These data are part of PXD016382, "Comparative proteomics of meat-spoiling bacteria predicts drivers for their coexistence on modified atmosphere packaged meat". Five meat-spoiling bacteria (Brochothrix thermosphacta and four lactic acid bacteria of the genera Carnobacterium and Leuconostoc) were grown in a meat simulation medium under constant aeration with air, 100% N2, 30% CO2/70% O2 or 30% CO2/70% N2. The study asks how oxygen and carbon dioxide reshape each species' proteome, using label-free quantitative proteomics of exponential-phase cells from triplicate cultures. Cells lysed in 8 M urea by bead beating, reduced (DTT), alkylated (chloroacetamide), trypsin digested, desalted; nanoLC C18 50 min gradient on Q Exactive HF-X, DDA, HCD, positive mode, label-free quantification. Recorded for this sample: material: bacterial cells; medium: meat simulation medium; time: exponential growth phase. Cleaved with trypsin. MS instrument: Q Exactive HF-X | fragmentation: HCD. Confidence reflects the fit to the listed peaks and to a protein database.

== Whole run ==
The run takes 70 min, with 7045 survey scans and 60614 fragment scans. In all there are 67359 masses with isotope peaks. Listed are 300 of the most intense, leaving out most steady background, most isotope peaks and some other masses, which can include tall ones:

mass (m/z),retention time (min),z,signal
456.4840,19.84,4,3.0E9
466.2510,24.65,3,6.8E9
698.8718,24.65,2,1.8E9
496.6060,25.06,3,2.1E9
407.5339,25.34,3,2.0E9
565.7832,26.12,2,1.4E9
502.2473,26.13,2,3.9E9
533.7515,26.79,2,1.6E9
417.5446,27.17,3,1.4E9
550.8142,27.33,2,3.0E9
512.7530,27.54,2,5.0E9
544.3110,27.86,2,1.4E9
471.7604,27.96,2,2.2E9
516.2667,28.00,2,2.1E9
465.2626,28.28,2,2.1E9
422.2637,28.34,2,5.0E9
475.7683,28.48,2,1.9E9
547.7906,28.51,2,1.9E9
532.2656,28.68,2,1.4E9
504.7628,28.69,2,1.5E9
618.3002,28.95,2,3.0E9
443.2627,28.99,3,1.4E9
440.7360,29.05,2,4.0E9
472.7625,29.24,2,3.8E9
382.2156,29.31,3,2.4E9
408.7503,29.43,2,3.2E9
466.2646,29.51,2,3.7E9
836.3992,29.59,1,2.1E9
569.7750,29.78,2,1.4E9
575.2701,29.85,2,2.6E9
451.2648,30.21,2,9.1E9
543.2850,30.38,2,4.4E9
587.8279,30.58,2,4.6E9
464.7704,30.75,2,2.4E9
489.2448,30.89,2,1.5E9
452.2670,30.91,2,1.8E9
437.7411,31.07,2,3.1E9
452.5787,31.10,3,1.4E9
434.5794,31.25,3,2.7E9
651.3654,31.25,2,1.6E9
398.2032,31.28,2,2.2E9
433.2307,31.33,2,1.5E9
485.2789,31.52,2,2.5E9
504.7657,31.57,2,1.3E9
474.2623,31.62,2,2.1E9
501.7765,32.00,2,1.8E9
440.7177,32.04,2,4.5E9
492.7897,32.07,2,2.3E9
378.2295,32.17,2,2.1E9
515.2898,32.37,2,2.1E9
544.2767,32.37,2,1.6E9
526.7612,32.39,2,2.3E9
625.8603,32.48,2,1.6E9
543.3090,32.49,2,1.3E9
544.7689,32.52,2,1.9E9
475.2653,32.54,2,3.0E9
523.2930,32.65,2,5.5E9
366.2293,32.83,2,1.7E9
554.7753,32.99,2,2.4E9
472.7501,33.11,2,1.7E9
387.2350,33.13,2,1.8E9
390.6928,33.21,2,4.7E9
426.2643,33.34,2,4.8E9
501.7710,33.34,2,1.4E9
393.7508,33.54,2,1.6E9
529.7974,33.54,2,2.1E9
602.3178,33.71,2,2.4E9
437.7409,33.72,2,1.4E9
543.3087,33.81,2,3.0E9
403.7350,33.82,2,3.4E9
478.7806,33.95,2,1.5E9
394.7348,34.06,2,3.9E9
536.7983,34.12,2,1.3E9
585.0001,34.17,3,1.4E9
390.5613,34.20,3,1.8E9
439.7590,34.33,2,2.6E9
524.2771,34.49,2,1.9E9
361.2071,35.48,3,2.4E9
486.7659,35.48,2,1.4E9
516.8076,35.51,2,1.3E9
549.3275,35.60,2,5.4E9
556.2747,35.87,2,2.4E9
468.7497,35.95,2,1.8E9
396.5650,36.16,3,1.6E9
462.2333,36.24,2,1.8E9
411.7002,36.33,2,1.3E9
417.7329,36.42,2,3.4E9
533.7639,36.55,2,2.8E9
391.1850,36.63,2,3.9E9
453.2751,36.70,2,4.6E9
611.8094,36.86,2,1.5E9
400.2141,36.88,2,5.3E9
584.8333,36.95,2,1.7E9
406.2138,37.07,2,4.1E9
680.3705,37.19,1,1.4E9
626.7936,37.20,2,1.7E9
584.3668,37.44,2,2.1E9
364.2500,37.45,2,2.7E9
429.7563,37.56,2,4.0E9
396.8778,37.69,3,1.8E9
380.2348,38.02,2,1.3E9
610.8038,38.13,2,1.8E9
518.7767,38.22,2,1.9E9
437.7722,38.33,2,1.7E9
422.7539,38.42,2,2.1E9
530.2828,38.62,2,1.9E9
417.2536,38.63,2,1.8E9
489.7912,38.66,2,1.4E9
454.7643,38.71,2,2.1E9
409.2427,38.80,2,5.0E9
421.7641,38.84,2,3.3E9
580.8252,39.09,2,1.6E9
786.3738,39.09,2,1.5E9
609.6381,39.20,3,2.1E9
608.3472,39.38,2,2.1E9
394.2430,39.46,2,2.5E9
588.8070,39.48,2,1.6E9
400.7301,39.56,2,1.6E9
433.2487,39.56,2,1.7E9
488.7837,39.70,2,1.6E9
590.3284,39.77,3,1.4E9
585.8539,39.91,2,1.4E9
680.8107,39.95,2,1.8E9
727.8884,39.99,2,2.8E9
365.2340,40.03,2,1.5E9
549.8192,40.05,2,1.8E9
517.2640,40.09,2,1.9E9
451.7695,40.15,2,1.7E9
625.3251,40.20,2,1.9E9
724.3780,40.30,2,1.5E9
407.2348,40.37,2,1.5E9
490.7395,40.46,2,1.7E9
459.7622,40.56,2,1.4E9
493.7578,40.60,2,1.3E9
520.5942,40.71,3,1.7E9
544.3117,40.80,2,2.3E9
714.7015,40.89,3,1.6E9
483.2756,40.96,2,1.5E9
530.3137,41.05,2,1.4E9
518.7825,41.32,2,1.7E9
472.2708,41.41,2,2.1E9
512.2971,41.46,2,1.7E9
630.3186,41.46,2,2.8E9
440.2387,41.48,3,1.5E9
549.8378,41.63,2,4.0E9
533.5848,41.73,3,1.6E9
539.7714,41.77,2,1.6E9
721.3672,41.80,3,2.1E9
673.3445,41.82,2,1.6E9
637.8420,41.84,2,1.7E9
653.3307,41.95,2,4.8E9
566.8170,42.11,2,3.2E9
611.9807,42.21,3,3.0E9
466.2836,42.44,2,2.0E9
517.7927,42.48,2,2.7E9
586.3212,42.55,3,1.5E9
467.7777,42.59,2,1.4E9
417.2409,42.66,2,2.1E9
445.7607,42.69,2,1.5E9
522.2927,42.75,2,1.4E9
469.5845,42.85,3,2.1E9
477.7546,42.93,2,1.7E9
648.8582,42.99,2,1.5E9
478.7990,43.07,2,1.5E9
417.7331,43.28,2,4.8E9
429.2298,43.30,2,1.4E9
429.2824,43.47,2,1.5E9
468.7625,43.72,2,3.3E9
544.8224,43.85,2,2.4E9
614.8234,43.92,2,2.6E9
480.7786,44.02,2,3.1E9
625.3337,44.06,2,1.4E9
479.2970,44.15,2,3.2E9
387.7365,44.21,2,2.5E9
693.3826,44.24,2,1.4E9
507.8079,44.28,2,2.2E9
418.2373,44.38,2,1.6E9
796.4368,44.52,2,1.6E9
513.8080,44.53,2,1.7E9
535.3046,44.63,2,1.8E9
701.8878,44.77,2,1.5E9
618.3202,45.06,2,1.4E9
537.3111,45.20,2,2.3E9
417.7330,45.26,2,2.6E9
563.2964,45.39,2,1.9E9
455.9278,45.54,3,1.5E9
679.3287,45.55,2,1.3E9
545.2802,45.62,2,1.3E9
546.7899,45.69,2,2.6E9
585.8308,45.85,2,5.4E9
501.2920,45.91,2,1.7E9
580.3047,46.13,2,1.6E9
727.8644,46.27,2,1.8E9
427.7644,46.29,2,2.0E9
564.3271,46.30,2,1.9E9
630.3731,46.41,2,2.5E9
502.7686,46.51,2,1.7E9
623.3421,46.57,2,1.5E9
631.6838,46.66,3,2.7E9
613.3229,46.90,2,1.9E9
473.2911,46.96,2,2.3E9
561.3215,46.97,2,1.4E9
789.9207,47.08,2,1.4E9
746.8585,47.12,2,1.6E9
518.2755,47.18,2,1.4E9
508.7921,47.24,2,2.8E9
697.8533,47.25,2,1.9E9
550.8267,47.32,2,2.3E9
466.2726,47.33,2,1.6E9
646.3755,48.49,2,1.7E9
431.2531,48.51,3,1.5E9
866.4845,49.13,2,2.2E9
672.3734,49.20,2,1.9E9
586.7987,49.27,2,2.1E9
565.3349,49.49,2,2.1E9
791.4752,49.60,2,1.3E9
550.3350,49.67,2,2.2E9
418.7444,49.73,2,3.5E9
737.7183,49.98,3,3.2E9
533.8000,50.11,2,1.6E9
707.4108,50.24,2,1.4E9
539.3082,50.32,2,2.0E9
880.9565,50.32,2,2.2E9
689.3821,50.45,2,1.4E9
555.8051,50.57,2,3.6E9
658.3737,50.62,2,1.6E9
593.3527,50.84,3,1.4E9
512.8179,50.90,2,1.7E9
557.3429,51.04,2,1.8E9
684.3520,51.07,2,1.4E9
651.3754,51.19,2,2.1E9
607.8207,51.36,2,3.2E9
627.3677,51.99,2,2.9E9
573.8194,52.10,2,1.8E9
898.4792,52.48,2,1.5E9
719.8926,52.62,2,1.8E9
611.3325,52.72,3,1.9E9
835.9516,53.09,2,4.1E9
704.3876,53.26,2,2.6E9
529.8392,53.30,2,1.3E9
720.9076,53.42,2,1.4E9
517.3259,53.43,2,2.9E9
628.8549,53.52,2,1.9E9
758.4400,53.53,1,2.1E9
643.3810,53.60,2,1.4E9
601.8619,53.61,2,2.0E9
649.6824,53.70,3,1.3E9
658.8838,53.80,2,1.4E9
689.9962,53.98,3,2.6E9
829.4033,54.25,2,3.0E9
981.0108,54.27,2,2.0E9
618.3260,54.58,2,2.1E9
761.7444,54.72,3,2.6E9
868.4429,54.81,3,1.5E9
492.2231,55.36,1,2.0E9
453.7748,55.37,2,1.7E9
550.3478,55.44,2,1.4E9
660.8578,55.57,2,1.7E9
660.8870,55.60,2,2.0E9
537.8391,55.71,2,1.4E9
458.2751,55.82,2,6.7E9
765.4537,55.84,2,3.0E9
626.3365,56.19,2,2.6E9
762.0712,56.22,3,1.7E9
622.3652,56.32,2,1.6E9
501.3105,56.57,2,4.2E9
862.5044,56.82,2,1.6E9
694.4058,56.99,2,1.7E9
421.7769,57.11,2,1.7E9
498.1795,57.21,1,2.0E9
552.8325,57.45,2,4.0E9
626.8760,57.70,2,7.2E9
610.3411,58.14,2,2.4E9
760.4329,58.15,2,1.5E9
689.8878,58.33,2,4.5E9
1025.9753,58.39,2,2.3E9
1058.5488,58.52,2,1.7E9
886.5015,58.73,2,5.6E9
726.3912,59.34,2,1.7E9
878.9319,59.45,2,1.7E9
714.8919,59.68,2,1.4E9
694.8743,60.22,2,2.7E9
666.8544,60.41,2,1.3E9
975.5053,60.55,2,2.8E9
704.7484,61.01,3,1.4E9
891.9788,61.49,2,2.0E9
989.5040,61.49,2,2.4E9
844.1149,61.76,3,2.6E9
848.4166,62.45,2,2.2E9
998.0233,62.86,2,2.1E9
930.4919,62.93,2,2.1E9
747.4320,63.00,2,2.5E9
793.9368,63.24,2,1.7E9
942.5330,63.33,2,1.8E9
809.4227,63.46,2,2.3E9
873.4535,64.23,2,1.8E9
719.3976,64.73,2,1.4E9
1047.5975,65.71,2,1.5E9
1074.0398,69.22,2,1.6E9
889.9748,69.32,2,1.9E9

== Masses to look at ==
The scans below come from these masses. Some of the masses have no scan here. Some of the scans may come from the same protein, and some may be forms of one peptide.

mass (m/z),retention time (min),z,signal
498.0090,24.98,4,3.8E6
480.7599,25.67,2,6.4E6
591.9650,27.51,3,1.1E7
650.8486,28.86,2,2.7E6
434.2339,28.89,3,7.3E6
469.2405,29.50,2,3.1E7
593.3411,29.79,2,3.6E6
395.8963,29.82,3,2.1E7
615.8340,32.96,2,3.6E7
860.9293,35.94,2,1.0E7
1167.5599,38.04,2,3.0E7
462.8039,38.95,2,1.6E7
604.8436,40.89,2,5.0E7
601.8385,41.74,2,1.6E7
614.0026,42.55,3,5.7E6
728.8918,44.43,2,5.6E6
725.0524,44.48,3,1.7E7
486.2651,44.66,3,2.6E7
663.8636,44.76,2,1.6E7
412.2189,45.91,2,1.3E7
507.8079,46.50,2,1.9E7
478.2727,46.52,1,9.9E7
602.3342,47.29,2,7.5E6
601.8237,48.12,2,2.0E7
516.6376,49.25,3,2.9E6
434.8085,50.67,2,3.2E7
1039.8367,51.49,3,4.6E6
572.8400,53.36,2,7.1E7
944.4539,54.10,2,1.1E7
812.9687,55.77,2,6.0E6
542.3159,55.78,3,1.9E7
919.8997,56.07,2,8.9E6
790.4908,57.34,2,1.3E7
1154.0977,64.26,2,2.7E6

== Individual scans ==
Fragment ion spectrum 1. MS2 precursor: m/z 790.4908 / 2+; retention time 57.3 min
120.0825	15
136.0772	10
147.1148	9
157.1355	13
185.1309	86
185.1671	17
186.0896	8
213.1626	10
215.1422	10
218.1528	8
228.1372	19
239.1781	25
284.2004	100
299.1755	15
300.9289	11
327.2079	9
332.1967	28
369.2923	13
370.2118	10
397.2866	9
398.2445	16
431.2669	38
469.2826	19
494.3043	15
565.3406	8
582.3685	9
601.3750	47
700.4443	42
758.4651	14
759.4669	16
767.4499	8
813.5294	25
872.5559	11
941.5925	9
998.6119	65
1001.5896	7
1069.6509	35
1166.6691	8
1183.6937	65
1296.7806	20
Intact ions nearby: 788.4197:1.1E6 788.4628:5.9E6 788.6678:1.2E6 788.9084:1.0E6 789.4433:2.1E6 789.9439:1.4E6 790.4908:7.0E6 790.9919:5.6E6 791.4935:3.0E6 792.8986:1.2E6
Assignment: IAVINAGQIVGIVNAK
P(correct): 99%
Interpreted peaks:
147.1148: y1
218.1528: y2
332.1967: y3
431.2669: y4
601.3750: y6
700.4443: y7
813.5294: y8
941.5925: y9
998.6119: y10
1069.6509: y11
1183.6937: y12
1296.7806: y13
185.1309: b2
284.2004: b3
397.2866: b4
582.3685: b6
767.4499: b8
1166.6691: y12-NH3
494.3043: b5-NH3
565.3406: b6-NH3
157.1355: a2
369.2923: a4
185.1671: int. VI-CO
186.0896: int. NA
213.1626: int. VI
228.1372: int. IN
299.1755: int. INA
327.2079: int. VIN
370.2118: int. AGQI
398.2445: int. AVIN

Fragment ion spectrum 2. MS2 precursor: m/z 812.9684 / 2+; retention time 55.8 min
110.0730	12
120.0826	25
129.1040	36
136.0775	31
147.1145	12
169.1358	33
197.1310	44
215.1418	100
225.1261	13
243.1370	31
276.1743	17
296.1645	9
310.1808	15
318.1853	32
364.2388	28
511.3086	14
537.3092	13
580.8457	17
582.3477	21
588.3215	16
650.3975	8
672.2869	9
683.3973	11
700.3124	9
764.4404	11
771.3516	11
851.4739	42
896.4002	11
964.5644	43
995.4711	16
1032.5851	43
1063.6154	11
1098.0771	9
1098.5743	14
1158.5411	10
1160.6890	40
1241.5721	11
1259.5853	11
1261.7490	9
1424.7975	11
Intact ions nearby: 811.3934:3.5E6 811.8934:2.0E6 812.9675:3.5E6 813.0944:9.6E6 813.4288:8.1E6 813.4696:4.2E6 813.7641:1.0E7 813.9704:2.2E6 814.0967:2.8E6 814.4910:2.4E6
Assignment: GLFFKPAIEYAAGLK
P(correct): 90%
Interpreted peaks:
147.1145: y1
1032.5851: y10
1160.6890: y11
580.8457: y11 2+
318.1853: b3
129.1040: y1-H2O
120.0826: imm(F)
136.0775: imm(Y)

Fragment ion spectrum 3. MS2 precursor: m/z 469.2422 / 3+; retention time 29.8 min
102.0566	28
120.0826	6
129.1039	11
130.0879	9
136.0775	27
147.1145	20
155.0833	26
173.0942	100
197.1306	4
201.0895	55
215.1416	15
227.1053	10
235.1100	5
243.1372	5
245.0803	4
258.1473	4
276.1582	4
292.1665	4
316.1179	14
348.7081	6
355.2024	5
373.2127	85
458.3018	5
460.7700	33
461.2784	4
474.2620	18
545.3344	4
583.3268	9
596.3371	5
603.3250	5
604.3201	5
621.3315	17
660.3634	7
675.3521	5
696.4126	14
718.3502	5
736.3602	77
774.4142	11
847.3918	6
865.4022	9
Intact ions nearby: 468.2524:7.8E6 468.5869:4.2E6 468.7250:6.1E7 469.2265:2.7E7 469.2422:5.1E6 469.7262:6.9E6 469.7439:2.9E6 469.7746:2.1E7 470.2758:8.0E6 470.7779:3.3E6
Assignment: no peptide assigned

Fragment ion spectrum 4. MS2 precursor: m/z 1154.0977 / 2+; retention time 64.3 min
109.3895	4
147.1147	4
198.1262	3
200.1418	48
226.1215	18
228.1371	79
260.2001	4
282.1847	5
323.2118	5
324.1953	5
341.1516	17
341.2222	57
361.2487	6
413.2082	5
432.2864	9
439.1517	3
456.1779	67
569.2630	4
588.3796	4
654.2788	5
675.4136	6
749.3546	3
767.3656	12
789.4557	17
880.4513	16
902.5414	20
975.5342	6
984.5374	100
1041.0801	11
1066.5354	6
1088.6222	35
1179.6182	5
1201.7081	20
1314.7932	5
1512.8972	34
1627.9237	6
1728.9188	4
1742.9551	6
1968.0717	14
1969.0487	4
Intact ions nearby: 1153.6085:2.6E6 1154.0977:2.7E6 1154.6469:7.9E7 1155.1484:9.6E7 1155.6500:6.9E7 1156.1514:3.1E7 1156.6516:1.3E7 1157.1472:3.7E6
Assignment: SIETFPVAGVSSQELADLMVGR isolated at M+1
P(correct): 45%
Alternatives: SIETFPVAGVSSQ(+0.98)ELADLMVGR, probability 10%; anything else, probability 45%
The extra dalton could be deamidation or an isotope peak.
Interpreted peaks for the first candidate:
1728.9188: y17
413.2082: b4-H2O

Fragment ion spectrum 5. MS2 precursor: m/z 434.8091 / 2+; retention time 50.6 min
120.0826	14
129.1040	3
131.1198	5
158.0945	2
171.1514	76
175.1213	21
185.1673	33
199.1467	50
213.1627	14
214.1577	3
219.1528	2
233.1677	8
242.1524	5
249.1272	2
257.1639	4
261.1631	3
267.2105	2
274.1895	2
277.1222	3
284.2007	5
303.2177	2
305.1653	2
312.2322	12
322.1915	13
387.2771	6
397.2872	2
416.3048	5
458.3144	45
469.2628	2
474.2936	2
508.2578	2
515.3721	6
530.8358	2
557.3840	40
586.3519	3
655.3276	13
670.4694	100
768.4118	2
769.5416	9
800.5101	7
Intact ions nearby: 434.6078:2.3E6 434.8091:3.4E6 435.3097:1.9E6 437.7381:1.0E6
Assignment: VVLVAIVR
P(correct): 99%
Interpreted peaks:
175.1213: y1
274.1895: y2
387.2771: y3
458.3144: y4
557.3840: y5
670.4694: y6
769.5416: y7
199.1467: b2
312.2322: b3
158.0945: y1-NH3
257.1639: y2-NH3
171.1514: a2
185.1673: int. VL-CO
213.1627: int. VL
284.2007: int. LVA
397.2872: int. LVAI

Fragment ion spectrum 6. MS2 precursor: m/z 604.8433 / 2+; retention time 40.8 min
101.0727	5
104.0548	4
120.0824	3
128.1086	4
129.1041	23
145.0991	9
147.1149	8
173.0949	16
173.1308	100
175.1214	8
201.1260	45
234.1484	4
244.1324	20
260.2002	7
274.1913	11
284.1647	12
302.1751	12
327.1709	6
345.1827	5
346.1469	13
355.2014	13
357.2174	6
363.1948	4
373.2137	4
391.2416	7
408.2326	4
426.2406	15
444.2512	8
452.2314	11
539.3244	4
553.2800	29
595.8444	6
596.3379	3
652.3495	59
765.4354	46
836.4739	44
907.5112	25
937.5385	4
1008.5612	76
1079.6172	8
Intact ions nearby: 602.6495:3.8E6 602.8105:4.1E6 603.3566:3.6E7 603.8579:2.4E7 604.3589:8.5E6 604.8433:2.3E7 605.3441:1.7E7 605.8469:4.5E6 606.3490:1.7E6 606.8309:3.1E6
Assignment: TVTAAIVTYNR
P(correct): 99%
Interpreted peaks:
175.1214: y1
452.2314: y3
553.2800: y4
652.3495: y5
765.4354: y6
836.4739: y7
907.5112: y8
1008.5612: y9
201.1260: b2
302.1751: b3
373.2137: b4
444.2512: b5
284.1647: b3-H2O
355.2014: b4-H2O
426.2406: b5-H2O
539.3244: b6-H2O
173.1308: a2
145.0991: int. TA-CO
173.0949: int. TA
244.1324: int. TAA
357.2174: int. TAAI

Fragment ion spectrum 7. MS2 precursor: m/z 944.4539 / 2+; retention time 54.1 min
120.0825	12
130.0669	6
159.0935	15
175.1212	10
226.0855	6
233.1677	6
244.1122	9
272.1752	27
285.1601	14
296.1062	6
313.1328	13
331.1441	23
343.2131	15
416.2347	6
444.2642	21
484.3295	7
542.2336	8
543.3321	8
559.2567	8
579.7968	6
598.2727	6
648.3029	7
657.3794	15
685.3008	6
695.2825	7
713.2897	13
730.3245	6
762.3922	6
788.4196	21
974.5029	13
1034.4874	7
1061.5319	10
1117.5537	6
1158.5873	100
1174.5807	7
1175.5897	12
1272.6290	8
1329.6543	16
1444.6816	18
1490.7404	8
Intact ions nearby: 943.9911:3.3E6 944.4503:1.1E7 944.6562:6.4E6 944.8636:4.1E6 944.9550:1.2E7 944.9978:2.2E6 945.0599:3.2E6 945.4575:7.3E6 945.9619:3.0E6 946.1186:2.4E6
Assignment: WGSIDGNPSWMNVTAPR
P(correct): 99%
Interpreted peaks:
175.1212: y1
272.1752: y2
343.2131: y3
444.2642: y4
543.3321: y5
657.3794: y6
788.4196: y7
974.5029: y8
1061.5319: y9
1158.5873: y10
579.7968: y10 2+
1272.6290: y11
1329.6543: y12
1444.6816: y13
244.1122: b2
331.1441: b3
559.2567: b5
730.3245: b7
313.1328: b3-H2O
598.2727: b6-H2O
159.0935: imm(W)

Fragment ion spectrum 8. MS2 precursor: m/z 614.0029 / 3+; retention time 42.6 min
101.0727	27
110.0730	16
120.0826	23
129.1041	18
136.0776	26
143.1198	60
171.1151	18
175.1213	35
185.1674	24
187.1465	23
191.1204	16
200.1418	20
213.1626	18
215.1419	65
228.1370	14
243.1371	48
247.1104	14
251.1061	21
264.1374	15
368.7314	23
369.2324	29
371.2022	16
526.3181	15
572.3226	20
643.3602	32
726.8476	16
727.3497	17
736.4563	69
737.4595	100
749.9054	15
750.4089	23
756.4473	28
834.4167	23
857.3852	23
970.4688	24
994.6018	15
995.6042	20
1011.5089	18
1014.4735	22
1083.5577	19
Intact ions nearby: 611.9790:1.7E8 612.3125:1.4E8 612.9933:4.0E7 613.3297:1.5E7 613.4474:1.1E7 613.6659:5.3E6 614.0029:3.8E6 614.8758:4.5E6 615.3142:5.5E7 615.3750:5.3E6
Assignment: ELNRDNDLIIAAQPTR isolated at M+1
P(correct): 90%
Interpreted peaks:
175.1213: y1
572.3226: y5
643.3602: y6
756.4473: y7
243.1371: b2
857.3852: b7
970.4688: b8
1083.5577: b9
215.1419: a2
101.0727: imm(Q)

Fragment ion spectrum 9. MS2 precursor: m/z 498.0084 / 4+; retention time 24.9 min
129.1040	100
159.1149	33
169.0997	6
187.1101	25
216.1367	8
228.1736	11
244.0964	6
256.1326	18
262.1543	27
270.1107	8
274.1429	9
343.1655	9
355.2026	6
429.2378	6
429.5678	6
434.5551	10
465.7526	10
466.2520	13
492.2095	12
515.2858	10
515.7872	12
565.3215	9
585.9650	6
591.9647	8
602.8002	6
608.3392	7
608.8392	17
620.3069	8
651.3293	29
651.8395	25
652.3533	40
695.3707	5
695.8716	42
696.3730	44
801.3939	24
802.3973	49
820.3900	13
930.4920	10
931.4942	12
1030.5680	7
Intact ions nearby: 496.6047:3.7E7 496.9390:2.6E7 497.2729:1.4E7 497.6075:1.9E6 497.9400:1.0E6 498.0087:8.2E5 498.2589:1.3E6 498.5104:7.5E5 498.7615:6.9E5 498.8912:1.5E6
Assignment: SKENTKPGDIVAEKDDSR
P(correct): 90%
Interpreted peaks:
262.1543: y2
492.2095: y4
620.3069: y5
820.3900: y7
602.8002: y11 2+
651.3293: y12 2+
434.5551: y12 3+
591.9647: y16 3+
216.1367: b2

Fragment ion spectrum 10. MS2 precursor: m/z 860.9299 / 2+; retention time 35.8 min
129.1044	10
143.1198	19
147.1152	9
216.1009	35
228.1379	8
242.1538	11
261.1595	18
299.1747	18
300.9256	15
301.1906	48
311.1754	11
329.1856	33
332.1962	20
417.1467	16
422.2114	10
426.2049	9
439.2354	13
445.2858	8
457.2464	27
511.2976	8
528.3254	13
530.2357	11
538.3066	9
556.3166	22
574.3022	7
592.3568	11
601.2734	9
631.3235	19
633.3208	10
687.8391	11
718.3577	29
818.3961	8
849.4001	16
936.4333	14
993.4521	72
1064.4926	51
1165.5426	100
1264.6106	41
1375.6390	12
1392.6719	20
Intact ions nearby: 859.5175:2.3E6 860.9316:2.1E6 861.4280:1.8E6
Assignment: SAGIQVTAGSMSGGNQQK
P(correct): 99%
Interpreted peaks:
147.1152: y1
574.3022: y5
631.3235: y6
718.3577: y7
849.4001: y8
936.4333: y9
993.4521: y10
1064.4926: y11
1165.5426: y12
1264.6106: y13
1392.6719: y14
216.1009: b3
329.1856: b4
457.2464: b5
556.3166: b6
129.1044: y1-H2O
1375.6390: y14-NH3
687.8391: y14-H2O 2+
311.1754: b4-H2O
439.2354: b5-H2O
538.3066: b6-H2O
301.1906: a4
228.1379: int. QV
242.1538: int. IQ
299.1747: int. GIQ

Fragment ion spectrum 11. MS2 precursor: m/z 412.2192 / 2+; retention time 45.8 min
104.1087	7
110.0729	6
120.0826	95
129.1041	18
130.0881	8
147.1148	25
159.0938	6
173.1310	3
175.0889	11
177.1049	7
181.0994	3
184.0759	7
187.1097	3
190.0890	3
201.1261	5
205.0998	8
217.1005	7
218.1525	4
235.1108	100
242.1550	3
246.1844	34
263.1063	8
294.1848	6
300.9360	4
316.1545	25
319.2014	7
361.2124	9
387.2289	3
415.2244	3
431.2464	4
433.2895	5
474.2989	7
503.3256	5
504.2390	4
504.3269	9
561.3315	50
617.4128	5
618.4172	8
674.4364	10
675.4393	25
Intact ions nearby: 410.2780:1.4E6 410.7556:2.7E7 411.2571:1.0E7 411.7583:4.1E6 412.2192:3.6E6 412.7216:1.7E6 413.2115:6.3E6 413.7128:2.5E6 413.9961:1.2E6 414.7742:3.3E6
Assignment: DFSLDVK
P(correct): 99%
Interpreted peaks:
147.1148: y1
246.1844: y2
361.2124: y3
474.2989: y4
561.3315: y5
263.1063: b2
129.1041: y1-H2O
130.0881: y1-NH3
235.1108: a2
173.1310: int. SL-CO
201.1261: int. SL
316.1545: int. SLD
415.2244: int. SLDV
120.0826: imm(F)

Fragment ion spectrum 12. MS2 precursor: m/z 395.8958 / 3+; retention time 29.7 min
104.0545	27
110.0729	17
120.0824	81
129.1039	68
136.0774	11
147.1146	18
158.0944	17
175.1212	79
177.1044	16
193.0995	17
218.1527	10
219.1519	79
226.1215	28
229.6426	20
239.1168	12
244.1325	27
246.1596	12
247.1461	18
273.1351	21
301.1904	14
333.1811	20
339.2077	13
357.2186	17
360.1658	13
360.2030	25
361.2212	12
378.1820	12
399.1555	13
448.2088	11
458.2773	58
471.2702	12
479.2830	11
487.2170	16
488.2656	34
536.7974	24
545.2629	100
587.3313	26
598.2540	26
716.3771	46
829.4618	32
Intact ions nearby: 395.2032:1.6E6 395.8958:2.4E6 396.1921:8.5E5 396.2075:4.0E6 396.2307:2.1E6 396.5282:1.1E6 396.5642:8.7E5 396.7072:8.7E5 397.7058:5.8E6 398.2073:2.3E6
Assignment: IDKIEVQNAR
P(correct): 99%
Interpreted peaks:
175.1212: y1
246.1596: y2
360.2030: y3
488.2656: y4
587.3313: y5
716.3771: y6
829.4618: y7
479.2830: y8 2+
536.7974: y9 2+
357.2186: b3
158.0944: y1-NH3
339.2077: b3-H2O

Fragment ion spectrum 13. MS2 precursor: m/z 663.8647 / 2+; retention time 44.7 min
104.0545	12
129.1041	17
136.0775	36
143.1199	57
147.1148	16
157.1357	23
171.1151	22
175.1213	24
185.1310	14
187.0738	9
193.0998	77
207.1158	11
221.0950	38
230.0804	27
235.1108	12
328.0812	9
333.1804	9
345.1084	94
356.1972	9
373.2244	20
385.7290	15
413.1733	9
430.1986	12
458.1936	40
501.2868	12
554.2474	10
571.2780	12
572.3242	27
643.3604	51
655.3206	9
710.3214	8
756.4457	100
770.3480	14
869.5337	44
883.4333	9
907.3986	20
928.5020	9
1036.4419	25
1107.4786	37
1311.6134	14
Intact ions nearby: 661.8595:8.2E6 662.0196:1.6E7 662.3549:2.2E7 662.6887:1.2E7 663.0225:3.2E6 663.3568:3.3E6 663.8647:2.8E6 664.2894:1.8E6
Assignment: DNDLIIAAQPTR
P(correct): 99%
Interpreted peaks:
175.1213: y1
373.2244: y3
501.2868: y4
572.3242: y5
643.3604: y6
756.4457: y7
869.5337: y8
230.0804: b2
345.1084: b3
458.1936: b4
571.2780: b5
356.1972: y3-NH3
328.0812: b3-NH3
554.2474: b5-NH3
430.1986: a4
157.1357: int. IA-CO
185.1310: int. IA

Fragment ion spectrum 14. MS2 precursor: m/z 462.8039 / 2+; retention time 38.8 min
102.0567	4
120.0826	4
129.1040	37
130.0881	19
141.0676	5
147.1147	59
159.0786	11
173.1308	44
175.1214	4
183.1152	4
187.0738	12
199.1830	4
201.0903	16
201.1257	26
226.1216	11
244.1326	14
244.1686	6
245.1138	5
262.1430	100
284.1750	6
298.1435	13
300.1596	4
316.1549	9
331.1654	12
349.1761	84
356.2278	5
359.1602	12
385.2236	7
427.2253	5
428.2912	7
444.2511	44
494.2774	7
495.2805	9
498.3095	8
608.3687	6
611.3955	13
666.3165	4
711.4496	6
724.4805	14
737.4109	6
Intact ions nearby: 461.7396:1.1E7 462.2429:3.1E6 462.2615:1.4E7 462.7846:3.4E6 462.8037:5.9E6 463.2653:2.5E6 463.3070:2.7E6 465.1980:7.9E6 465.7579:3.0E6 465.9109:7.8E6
Assignment: SIILITHK
P(correct): 99%
Interpreted peaks:
147.1147: y1
284.1750: y2
385.2236: y3
498.3095: y4
611.3955: y5
724.4805: y6
201.1257: b2
129.1040: y1-H2O
130.0881: y1-NH3
183.1152: b2-H2O
173.1308: a2

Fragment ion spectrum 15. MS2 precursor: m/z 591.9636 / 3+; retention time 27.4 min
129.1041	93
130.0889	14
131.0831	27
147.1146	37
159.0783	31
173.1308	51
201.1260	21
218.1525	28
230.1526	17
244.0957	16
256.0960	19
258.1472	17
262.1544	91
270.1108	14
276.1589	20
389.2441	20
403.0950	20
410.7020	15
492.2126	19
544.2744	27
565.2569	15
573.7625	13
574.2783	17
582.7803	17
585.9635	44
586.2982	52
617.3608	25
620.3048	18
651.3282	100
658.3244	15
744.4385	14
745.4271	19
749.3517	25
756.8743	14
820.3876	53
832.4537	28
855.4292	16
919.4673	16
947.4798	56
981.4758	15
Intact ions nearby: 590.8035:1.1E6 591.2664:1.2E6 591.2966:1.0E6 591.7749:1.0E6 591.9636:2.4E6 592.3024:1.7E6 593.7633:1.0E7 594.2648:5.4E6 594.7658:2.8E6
Compared with scan 9, the neutral mass is about 215.14 Da lighter. Shared peaks include scan 9's y2, y4, y5, y7 and y12 2+.
Assignment: ENTKPGDIVAEKDDSR
P(correct): 90%
Interpreted peaks:
262.1544: y2
492.2126: y4
620.3048: y5
749.3517: y6
820.3876: y7
410.7020: y7 2+
919.4673: y8
651.3282: y12 2+
244.0957: b2
855.4292: b8
756.8743: b14 2+
585.9635: p-H2O 3+
586.2982: p-NH3 3+
270.1108: int. PGD

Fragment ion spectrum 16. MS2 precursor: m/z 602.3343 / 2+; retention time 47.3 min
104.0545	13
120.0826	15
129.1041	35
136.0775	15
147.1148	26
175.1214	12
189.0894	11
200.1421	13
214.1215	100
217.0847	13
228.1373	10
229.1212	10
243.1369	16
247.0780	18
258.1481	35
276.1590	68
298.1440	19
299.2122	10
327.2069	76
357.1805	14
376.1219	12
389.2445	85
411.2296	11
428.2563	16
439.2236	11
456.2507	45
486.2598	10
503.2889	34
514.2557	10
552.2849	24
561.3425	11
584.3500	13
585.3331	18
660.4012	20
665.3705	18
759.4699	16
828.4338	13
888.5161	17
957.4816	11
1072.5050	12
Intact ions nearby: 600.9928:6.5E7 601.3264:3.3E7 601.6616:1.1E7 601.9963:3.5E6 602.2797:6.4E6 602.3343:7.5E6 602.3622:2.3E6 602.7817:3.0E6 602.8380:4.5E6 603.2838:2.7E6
Assignment: DTVEVGETILK
P(correct): 90%
Interpreted peaks:
147.1148: y1
660.4012: y6
759.4699: y7
888.5161: y8
217.0847: b2
129.1041: y1-H2O
298.1440: b3-H2O
189.0894: a2
Likely interfering peptide: MDEYIFTER [z=2] - y1 175.1214, b2 247.0780, b3 376.1219, y4 552.2849, y5 665.3705, y6 828.4338, y7 957.4816, y8 1072.5050

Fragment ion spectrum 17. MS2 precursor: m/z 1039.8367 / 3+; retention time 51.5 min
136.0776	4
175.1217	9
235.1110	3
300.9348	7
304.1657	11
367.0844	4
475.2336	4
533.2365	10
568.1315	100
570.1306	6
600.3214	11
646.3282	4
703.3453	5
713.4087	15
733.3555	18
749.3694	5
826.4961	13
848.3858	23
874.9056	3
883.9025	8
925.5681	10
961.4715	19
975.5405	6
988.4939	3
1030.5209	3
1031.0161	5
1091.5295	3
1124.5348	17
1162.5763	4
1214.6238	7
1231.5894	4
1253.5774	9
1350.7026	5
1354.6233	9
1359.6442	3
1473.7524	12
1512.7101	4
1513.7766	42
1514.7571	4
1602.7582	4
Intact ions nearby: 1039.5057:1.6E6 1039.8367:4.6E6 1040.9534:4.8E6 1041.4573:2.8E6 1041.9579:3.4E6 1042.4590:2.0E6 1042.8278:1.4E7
Assignment: YLSHVIIVNNM(+15.99)STDGTTEYLDSLNDER isolated at M+2
P(correct): 80%
Alternatives: YLSHVIIVNN(+0.98)M(+15.99)STDGTTEYLDSLNDER isolated at M+1, probability 10%; YLSHVIIVN(+0.98)NM(+15.99)STDGTTEYLDSLNDER isolated at M+1, probability 10%
The extra dalton could be deamidation or an isotope peak.
Interpreted peaks for the first candidate:
175.1217: y1
304.1657: y2
533.2365: y4
646.3282: y5
733.3555: y6
848.3858: y7
961.4715: y8
1124.5348: y9
1253.5774: y10
1354.6233: y11
1512.7101: y13
600.3214: b5
713.4087: b6
826.4961: b7
925.5681: b8
136.0776: imm(Y)

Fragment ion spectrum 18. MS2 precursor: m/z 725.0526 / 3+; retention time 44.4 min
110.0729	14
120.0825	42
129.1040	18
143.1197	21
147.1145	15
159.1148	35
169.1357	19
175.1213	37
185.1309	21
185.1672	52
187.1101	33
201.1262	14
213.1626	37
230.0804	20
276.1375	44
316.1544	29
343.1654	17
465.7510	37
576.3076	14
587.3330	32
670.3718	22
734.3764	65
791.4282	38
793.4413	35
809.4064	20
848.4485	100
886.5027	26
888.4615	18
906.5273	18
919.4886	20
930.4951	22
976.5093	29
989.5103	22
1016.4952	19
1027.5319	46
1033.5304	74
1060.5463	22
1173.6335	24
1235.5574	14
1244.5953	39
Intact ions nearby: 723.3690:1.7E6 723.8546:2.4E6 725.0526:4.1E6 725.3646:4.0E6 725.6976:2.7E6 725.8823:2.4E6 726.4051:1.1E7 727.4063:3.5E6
Assignment: IVVYHATENLGGAGGFNQAVR
P(correct): 90%
Interpreted peaks:
175.1213: y1
587.3330: y5
791.4282: y7
848.4485: y8
919.4886: y9
976.5093: y10
1033.5304: y11
213.1626: b2
1027.5319: b9
1016.4952: y11-NH3
185.1672: a2
110.0729: imm(H)
120.0825: imm(F)

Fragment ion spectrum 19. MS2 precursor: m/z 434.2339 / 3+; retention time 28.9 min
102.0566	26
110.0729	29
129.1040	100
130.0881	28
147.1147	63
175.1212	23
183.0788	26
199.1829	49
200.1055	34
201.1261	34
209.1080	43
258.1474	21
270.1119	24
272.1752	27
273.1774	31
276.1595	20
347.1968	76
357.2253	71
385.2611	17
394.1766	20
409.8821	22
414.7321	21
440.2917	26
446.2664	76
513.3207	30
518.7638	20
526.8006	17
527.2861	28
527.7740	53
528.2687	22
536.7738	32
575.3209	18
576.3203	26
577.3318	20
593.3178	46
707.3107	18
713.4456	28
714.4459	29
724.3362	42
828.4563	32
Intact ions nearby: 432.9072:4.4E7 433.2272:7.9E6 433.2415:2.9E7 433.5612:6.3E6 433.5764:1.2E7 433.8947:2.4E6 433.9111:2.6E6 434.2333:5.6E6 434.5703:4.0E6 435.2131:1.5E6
Relative to scan 15, the neutral mass is about 473.19 Da lighter. Moved by the same mass, divided by the ion's charge: scan 15's y5 to 147.1147 (y1 here), y6 to 276.1595 (y2 here), y7 to 347.1968 (y3 here), y8 to 446.2664 (y4 here), y12 2+ to 414.7321 (y8 2+ here).
Assignment: ENTKPGDIVAEK
P(correct): 90%
Interpreted peaks:
147.1147: y1
276.1595: y2
347.1968: y3
446.2664: y4
828.4563: y8
414.7321: y8 2+
129.1040: y1-H2O
130.0881: y1-NH3
258.1474: y2-H2O
724.3362: b7-H2O
102.0566: a1
270.1119: int. PGD

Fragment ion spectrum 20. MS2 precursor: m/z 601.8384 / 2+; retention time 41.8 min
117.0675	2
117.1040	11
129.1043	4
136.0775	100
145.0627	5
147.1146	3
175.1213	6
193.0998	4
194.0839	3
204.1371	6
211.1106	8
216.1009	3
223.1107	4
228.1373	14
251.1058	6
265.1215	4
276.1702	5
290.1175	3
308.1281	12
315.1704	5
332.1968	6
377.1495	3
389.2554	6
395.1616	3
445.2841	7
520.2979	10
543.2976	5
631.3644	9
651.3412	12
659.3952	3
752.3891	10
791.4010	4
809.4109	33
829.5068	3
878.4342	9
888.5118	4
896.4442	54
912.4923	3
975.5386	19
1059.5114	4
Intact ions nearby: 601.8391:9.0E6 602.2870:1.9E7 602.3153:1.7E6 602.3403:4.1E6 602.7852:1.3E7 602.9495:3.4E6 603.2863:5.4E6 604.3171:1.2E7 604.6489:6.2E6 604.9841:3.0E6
Assignment: VQSGTVWLQGK
P(correct): 99%
Interpreted peaks:
147.1146: y1
204.1371: y2
332.1968: y3
445.2841: y4
631.3644: y5
888.5118: y8
975.5386: y9
228.1373: b2
315.1704: b3
129.1043: y1-H2O
543.2976: y10-H2O 2+
211.1106: b2-NH3
Likely interfering peptide: SGYSGTMMLTR [z=2] - b2 145.0627, y1 175.1213, y2 276.1702, b3 308.1281, y3 389.2554, b4 395.1616, y4 520.2979, y5 651.3412, y6 752.3891, y7 809.4109, y8 896.4442, y9 1059.5114

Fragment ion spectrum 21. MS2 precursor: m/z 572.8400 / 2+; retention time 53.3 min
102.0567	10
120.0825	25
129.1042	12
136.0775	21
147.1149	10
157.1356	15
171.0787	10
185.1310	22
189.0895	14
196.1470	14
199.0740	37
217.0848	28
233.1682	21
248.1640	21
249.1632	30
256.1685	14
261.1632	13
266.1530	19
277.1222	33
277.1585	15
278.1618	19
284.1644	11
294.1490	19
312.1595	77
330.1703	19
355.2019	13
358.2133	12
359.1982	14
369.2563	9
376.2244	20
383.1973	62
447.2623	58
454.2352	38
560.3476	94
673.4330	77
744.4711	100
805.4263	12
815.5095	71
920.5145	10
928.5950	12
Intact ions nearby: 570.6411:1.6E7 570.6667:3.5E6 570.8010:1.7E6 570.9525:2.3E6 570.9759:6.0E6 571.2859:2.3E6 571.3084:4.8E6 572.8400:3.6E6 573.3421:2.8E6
Assignment: ESLAAILAQTK
P(correct): 99%
Interpreted peaks:
147.1149: y1
248.1640: y2
376.2244: y3
447.2623: y4
560.3476: y5
673.4330: y6
744.4711: y7
815.5095: y8
928.5950: y9
217.0848: b2
330.1703: b3
129.1042: y1-H2O
358.2133: y3-H2O
359.1982: y3-NH3
199.0740: b2-H2O
312.1595: b3-H2O
383.1973: b4-H2O
454.2352: b5-H2O
102.0567: a1
189.0895: a2
157.1356: int. LA-CO
185.1310: int. LA
256.1685: int. LAA
369.2563: int. LAAI

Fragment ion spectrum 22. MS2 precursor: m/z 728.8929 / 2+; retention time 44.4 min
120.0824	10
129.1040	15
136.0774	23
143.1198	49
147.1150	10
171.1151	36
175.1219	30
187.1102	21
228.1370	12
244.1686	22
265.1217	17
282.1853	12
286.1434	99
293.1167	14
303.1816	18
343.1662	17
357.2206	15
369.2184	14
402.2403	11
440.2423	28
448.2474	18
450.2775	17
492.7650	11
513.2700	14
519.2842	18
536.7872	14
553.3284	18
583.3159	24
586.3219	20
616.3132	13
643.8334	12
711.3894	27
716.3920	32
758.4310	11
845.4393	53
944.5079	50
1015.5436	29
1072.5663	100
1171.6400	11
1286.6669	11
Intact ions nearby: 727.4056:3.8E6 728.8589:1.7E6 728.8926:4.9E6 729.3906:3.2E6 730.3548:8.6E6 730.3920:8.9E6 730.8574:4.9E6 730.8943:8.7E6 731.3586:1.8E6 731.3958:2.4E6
Assignment: GLDVGAVEYIHQR
P(correct): 99%
Interpreted peaks:
175.1219: y1
303.1816: y2
440.2423: y3
553.3284: y4
716.3920: y5
845.4393: y6
944.5079: y7
1015.5436: y8
1072.5663: y9
536.7872: y9 2+
1171.6400: y10
586.3219: y10 2+
1286.6669: y11
643.8334: y11 2+
171.1151: b2
286.1434: b3
513.2700: b6
143.1198: a2
228.1370: int. VGA
265.1217: int. EY-CO
293.1167: int. EY
343.1662: int. DVGA
136.0774: imm(Y)

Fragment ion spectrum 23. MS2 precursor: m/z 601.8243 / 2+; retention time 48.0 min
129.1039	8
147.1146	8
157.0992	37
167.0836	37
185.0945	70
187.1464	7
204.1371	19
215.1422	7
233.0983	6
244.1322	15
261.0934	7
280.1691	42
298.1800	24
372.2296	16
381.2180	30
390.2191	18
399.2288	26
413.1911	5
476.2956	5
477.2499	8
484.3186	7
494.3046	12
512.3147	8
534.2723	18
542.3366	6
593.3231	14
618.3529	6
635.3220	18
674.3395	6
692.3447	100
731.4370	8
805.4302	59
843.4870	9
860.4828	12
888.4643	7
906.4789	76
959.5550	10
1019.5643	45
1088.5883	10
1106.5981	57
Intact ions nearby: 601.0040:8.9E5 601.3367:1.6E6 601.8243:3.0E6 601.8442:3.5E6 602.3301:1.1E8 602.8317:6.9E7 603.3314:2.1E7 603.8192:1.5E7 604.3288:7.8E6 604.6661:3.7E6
Assignment: EMVAMVGLPQK
P(correct): 90%
Interpreted peaks:
147.1146: y1
372.2296: y3
542.3366: y5
843.4870: y8
261.0934: b2
129.1039: y1-H2O
413.1911: b4-H2O
233.0983: a2

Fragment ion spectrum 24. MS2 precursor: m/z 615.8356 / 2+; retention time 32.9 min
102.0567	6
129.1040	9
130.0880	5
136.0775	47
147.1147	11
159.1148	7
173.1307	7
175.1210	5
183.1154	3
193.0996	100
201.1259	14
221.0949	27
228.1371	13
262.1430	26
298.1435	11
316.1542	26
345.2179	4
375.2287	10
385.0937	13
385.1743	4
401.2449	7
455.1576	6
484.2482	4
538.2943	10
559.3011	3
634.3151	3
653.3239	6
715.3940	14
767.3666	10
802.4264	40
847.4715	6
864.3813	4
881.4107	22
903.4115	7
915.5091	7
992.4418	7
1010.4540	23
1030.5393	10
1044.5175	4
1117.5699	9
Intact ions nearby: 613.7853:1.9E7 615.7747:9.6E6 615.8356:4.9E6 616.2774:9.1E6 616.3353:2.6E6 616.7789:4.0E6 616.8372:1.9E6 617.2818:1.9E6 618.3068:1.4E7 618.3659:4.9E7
Assignment: ISDISVGQQQR
P(correct): 99%
Interpreted peaks:
175.1210: y1
559.3011: y4
715.3940: y6
802.4264: y7
915.5091: y8
1030.5393: y9
1117.5699: y10
201.1259: b2
316.1542: b3
183.1154: b2-H2O
298.1435: b3-H2O
173.1307: a2
Likely interfering peptide: GYENNDYIDK [z=2] - y1 147.1147, b2 221.0949, y2 262.1430, y3 375.2287, y4 538.2943, y5 653.3239, y6 767.3666, y7 881.4107, y8 1010.4540

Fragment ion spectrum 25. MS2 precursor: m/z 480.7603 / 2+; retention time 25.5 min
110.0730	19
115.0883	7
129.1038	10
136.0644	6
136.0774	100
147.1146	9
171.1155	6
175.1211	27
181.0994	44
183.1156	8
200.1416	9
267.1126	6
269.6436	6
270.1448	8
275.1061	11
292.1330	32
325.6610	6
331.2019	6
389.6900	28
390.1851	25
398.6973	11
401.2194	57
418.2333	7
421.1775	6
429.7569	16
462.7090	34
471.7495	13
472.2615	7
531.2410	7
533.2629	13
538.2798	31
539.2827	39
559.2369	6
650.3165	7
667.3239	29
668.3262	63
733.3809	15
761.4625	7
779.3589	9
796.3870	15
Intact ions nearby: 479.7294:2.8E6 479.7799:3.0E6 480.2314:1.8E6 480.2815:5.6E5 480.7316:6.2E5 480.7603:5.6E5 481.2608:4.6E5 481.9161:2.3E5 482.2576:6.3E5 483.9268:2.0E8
Assignment: QVTVDSPSK
P(correct): 90%
Interpreted peaks:
147.1146: y1
331.2019: y3
418.2333: y4
533.2629: y5
733.3809: y7
129.1038: y1-H2O
796.3870: b8-H2O
200.1416: a2
471.7495: p-H2O 2+

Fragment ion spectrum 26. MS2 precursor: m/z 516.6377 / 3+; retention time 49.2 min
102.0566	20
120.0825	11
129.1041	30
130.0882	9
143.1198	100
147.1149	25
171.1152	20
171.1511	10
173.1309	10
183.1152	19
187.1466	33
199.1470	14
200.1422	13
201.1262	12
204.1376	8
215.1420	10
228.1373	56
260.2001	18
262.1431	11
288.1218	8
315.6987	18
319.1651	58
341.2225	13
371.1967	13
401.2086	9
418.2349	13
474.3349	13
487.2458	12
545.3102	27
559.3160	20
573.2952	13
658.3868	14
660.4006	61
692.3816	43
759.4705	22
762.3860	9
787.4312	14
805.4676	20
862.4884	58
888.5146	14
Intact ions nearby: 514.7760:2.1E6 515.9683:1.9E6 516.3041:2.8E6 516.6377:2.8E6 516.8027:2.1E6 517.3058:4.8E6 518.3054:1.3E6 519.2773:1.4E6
Assignment: TLKDTVEVGETILK isolated at M+2
P(correct): 99%
Interpreted peaks:
147.1149: y1
260.2001: y2
187.1466: y3 2+
474.3349: y4
660.4006: y6
759.4705: y7
888.5146: y8
215.1420: b2
559.3160: b5
658.3868: b6
787.4312: b7
129.1041: y1-H2O
130.0882: y1-NH3
288.1218: int. GET
401.2086: int. GETI
102.0566: imm(E)

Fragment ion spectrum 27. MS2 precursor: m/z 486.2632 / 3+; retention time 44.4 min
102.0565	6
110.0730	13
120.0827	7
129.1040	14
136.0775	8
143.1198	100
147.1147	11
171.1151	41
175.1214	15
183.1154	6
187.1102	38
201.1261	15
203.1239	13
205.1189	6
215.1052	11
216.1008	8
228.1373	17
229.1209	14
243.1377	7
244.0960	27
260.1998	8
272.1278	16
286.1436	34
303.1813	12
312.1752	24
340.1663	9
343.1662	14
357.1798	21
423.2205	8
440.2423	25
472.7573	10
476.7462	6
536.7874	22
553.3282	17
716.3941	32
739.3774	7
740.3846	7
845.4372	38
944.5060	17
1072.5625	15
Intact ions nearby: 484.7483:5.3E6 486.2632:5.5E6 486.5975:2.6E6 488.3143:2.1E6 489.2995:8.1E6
Same neutral mass as scan 22, in a different charge state and at about the same time. Shared peaks include that scan's y2, y3, y4, y5, y6, y7, y9 and y9 2+.
Assignment: GLDVGAVEYIHQR
P(correct): 99%
Interpreted peaks:
175.1214: y1
303.1813: y2
440.2423: y3
553.3282: y4
716.3941: y5
845.4372: y6
423.2205: y6 2+
944.5060: y7
472.7573: y7 2+
1072.5625: y9
536.7874: y9 2+
171.1151: b2
286.1436: b3
143.1198: a2
187.1102: int. DV-CO
201.1261: int. LD-CO
215.1052: int. DV
228.1373: int. VGA
229.1209: int. LD
272.1278: int. DVG
343.1662: int. DVGA
357.1798: int. GAVE
102.0565: imm(E)
110.0730: imm(H)
136.0775: imm(Y)

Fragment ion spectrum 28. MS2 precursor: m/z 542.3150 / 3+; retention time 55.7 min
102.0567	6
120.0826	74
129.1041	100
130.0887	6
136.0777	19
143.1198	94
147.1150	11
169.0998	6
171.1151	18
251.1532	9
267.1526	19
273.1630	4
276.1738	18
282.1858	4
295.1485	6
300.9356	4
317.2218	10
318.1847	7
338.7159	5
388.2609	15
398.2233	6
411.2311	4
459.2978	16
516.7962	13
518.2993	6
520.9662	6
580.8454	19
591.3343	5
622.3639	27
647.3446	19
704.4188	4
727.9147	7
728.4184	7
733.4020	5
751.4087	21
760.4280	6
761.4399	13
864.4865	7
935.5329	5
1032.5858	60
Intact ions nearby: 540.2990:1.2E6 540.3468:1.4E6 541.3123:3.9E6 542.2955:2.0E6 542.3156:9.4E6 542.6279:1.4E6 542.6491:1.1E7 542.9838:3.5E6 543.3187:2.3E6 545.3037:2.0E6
Same neutral mass as scan 2, in a different charge state and at about the same time. The peaks in common include that scan's b3, y1, y10 and y11 2+.
Assignment: GLFFKPAIEYAAGLK
P(correct): 99%
Interpreted peaks:
147.1150: y1
317.2218: y3
388.2609: y4
459.2978: y5
622.3639: y6
751.4087: y7
864.4865: y8
935.5329: y9
1032.5858: y10
516.7962: y10 2+
580.8454: y11 2+
727.9147: y13 2+
171.1151: b2
318.1847: b3
761.4399: b7
129.1041: y1-H2O
130.0887: y1-NH3
733.4020: y7-H2O
143.1198: a2
169.0998: int. PA
267.1526: int. FF-CO
276.1738: int. FK
282.1858: int. PAI
295.1485: int. FF
411.2311: int. PAIE
102.0567: imm(E)
120.0826: imm(F)
136.0777: imm(Y)
728.4184: y13 2+ isotope

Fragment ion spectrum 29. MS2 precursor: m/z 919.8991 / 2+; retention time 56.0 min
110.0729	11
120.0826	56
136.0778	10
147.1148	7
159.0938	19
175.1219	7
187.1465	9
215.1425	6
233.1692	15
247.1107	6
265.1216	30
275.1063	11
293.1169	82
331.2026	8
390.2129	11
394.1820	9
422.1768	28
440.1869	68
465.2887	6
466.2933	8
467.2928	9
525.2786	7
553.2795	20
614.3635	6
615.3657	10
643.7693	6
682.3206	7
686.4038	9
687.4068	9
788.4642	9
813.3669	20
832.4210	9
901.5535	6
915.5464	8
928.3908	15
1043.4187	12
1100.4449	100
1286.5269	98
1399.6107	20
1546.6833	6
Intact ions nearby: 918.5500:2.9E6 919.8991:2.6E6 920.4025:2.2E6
Assignment: EYFIWGDDMEYTNR
P(correct): 99%
Interpreted peaks:
175.1219: y1
390.2129: y3
553.2795: y4
682.3206: y5
813.3669: y6
928.3908: y7
1043.4187: y8
1100.4449: y9
643.7693: y10 2+
1399.6107: y11
1546.6833: y12
293.1169: b2
440.1869: b3
1286.5269: b10
275.1063: b2-H2O
422.1768: b3-H2O
265.1216: a2
120.0826: imm(F)
136.0778: imm(Y)
159.0938: imm(W)

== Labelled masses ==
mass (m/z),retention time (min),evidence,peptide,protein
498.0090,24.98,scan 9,SKENTKPGDIVAEKDDSR,Glycosyltransferase (A0ABP2BB42)
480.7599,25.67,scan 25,QVTVDSPSK,"Deoxyribose-specific ABC transporter, ATP-binding protein (A0ABP2BAH5)"
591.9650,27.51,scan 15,ENTKPGDIVAEKDDSR,Glycosyltransferase (A0ABP2BB42)
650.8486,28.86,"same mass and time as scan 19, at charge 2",ENTKPGDIVAEK,Glycosyltransferase (A0ABP2BB42)
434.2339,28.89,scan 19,ENTKPGDIVAEK,Glycosyltransferase (A0ABP2BB42)
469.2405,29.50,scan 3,unlabelled,-
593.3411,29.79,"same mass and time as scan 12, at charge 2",IDKIEVQNAR,"Deoxyribose-specific ABC transporter, ATP-binding protein (A0ABP2BAH5)"
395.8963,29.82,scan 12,IDKIEVQNAR,"Deoxyribose-specific ABC transporter, ATP-binding protein (A0ABP2BAH5)"
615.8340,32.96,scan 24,ISDISVGQQQR,"Deoxyribose-specific ABC transporter, ATP-binding protein (A0ABP2BAH5)"
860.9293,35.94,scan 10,SAGIQVTAGSMSGGNQQK,"Deoxyribose-specific ABC transporter, ATP-binding protein (A0ABP2BAH5)"
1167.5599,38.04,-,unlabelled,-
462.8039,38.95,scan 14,SIILITHK,"Deoxyribose-specific ABC transporter, ATP-binding protein (A0ABP2BAH5)"
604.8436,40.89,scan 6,TVTAAIVTYNR,Glycosyltransferase (A0ABP2BB42)
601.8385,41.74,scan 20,VQSGTVWLQGK,"Deoxyribose-specific ABC transporter, ATP-binding protein (A0ABP2BAH5)"
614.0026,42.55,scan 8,ELNRDNDLIIAAQPTR isolated at M+1,"Deoxyribose-specific ABC transporter, ATP-binding protein (A0ABP2BAH5)"
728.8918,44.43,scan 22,GLDVGAVEYIHQR,"Deoxyribose-specific ABC transporter, ATP-binding protein (A0ABP2BAH5)"
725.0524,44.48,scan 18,IVVYHATENLGGAGGFNQAVR,Glycosyltransferase (A0ABP2BB42)
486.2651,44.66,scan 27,GLDVGAVEYIHQR,"Deoxyribose-specific ABC transporter, ATP-binding protein (A0ABP2BAH5)"
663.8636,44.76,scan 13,DNDLIIAAQPTR,"Deoxyribose-specific ABC transporter, ATP-binding protein (A0ABP2BAH5)"
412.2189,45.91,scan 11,DFSLDVK,"Deoxyribose-specific ABC transporter, ATP-binding protein (A0ABP2BAH5)"
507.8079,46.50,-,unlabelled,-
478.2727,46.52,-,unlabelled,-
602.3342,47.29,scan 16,DTVEVGETILK,"Deoxyribose-specific ABC transporter, ATP-binding protein (A0ABP2BAH5)"
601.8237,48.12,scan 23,EMVAMVGLPQK,Glycosyltransferase (A0ABP2BB42)
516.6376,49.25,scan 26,TLKDTVEVGETILK isolated at M+2,"Deoxyribose-specific ABC transporter, ATP-binding protein (A0ABP2BAH5)"
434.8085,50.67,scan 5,VVLVAIVR,Glycosyltransferase (A0ABP2BB42)
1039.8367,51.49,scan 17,YLSHVIIVNNM(+15.99)STDGTTEYLDSLNDER isolated at M+2 (uncertain),Glycosyltransferase (A0ABP2BB42)
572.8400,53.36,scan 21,ESLAAILAQTK,Glycosyltransferase (A0ABP2BB42)
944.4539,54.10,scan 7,WGSIDGNPSWMNVTAPR,Glycosyltransferase (A0ABP2BB42)
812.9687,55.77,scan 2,GLFFKPAIEYAAGLK,Glycosyltransferase (A0ABP2BB42)
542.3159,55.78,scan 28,GLFFKPAIEYAAGLK,Glycosyltransferase (A0ABP2BB42)
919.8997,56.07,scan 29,EYFIWGDDMEYTNR,Glycosyltransferase (A0ABP2BB42)
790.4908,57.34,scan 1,IAVINAGQIVGIVNAK,"Deoxyribose-specific ABC transporter, ATP-binding protein (A0ABP2BAH5)"
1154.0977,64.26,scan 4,SIETFPVAGVSSQELADLMVGR isolated at M+1 (only a guess),"Deoxyribose-specific ABC transporter, ATP-binding protein (A0ABP2BAH5), if the peptide is right"

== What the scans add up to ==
- Scans 1, 8, 10, 11, 12, 13, 14, 16, 20, 22, 24, 25, 26 and 27: 13 peptides of Deoxyribose-specific ABC transporter, ATP-binding protein (C122C_1065, A0ABP2BAH5). These scans cover residues 70-78, 141-151, 195-202, 248-271, 278-284, 312-322, 395-412, 418-446 and 474-489 of its 518 residues. Scan 4 may belong here too.
- Scans 2, 5, 6, 7, 9, 15, 17, 18, 19, 21, 23, 28 and 29: 12 peptides of Glycosyltransferase (C122C_1345, A0ABP2BB42). These scans cover residues 5-15, 21-79, 126-142, 173-197, 216-233, 259-266 and 294-308 of its 324 residues.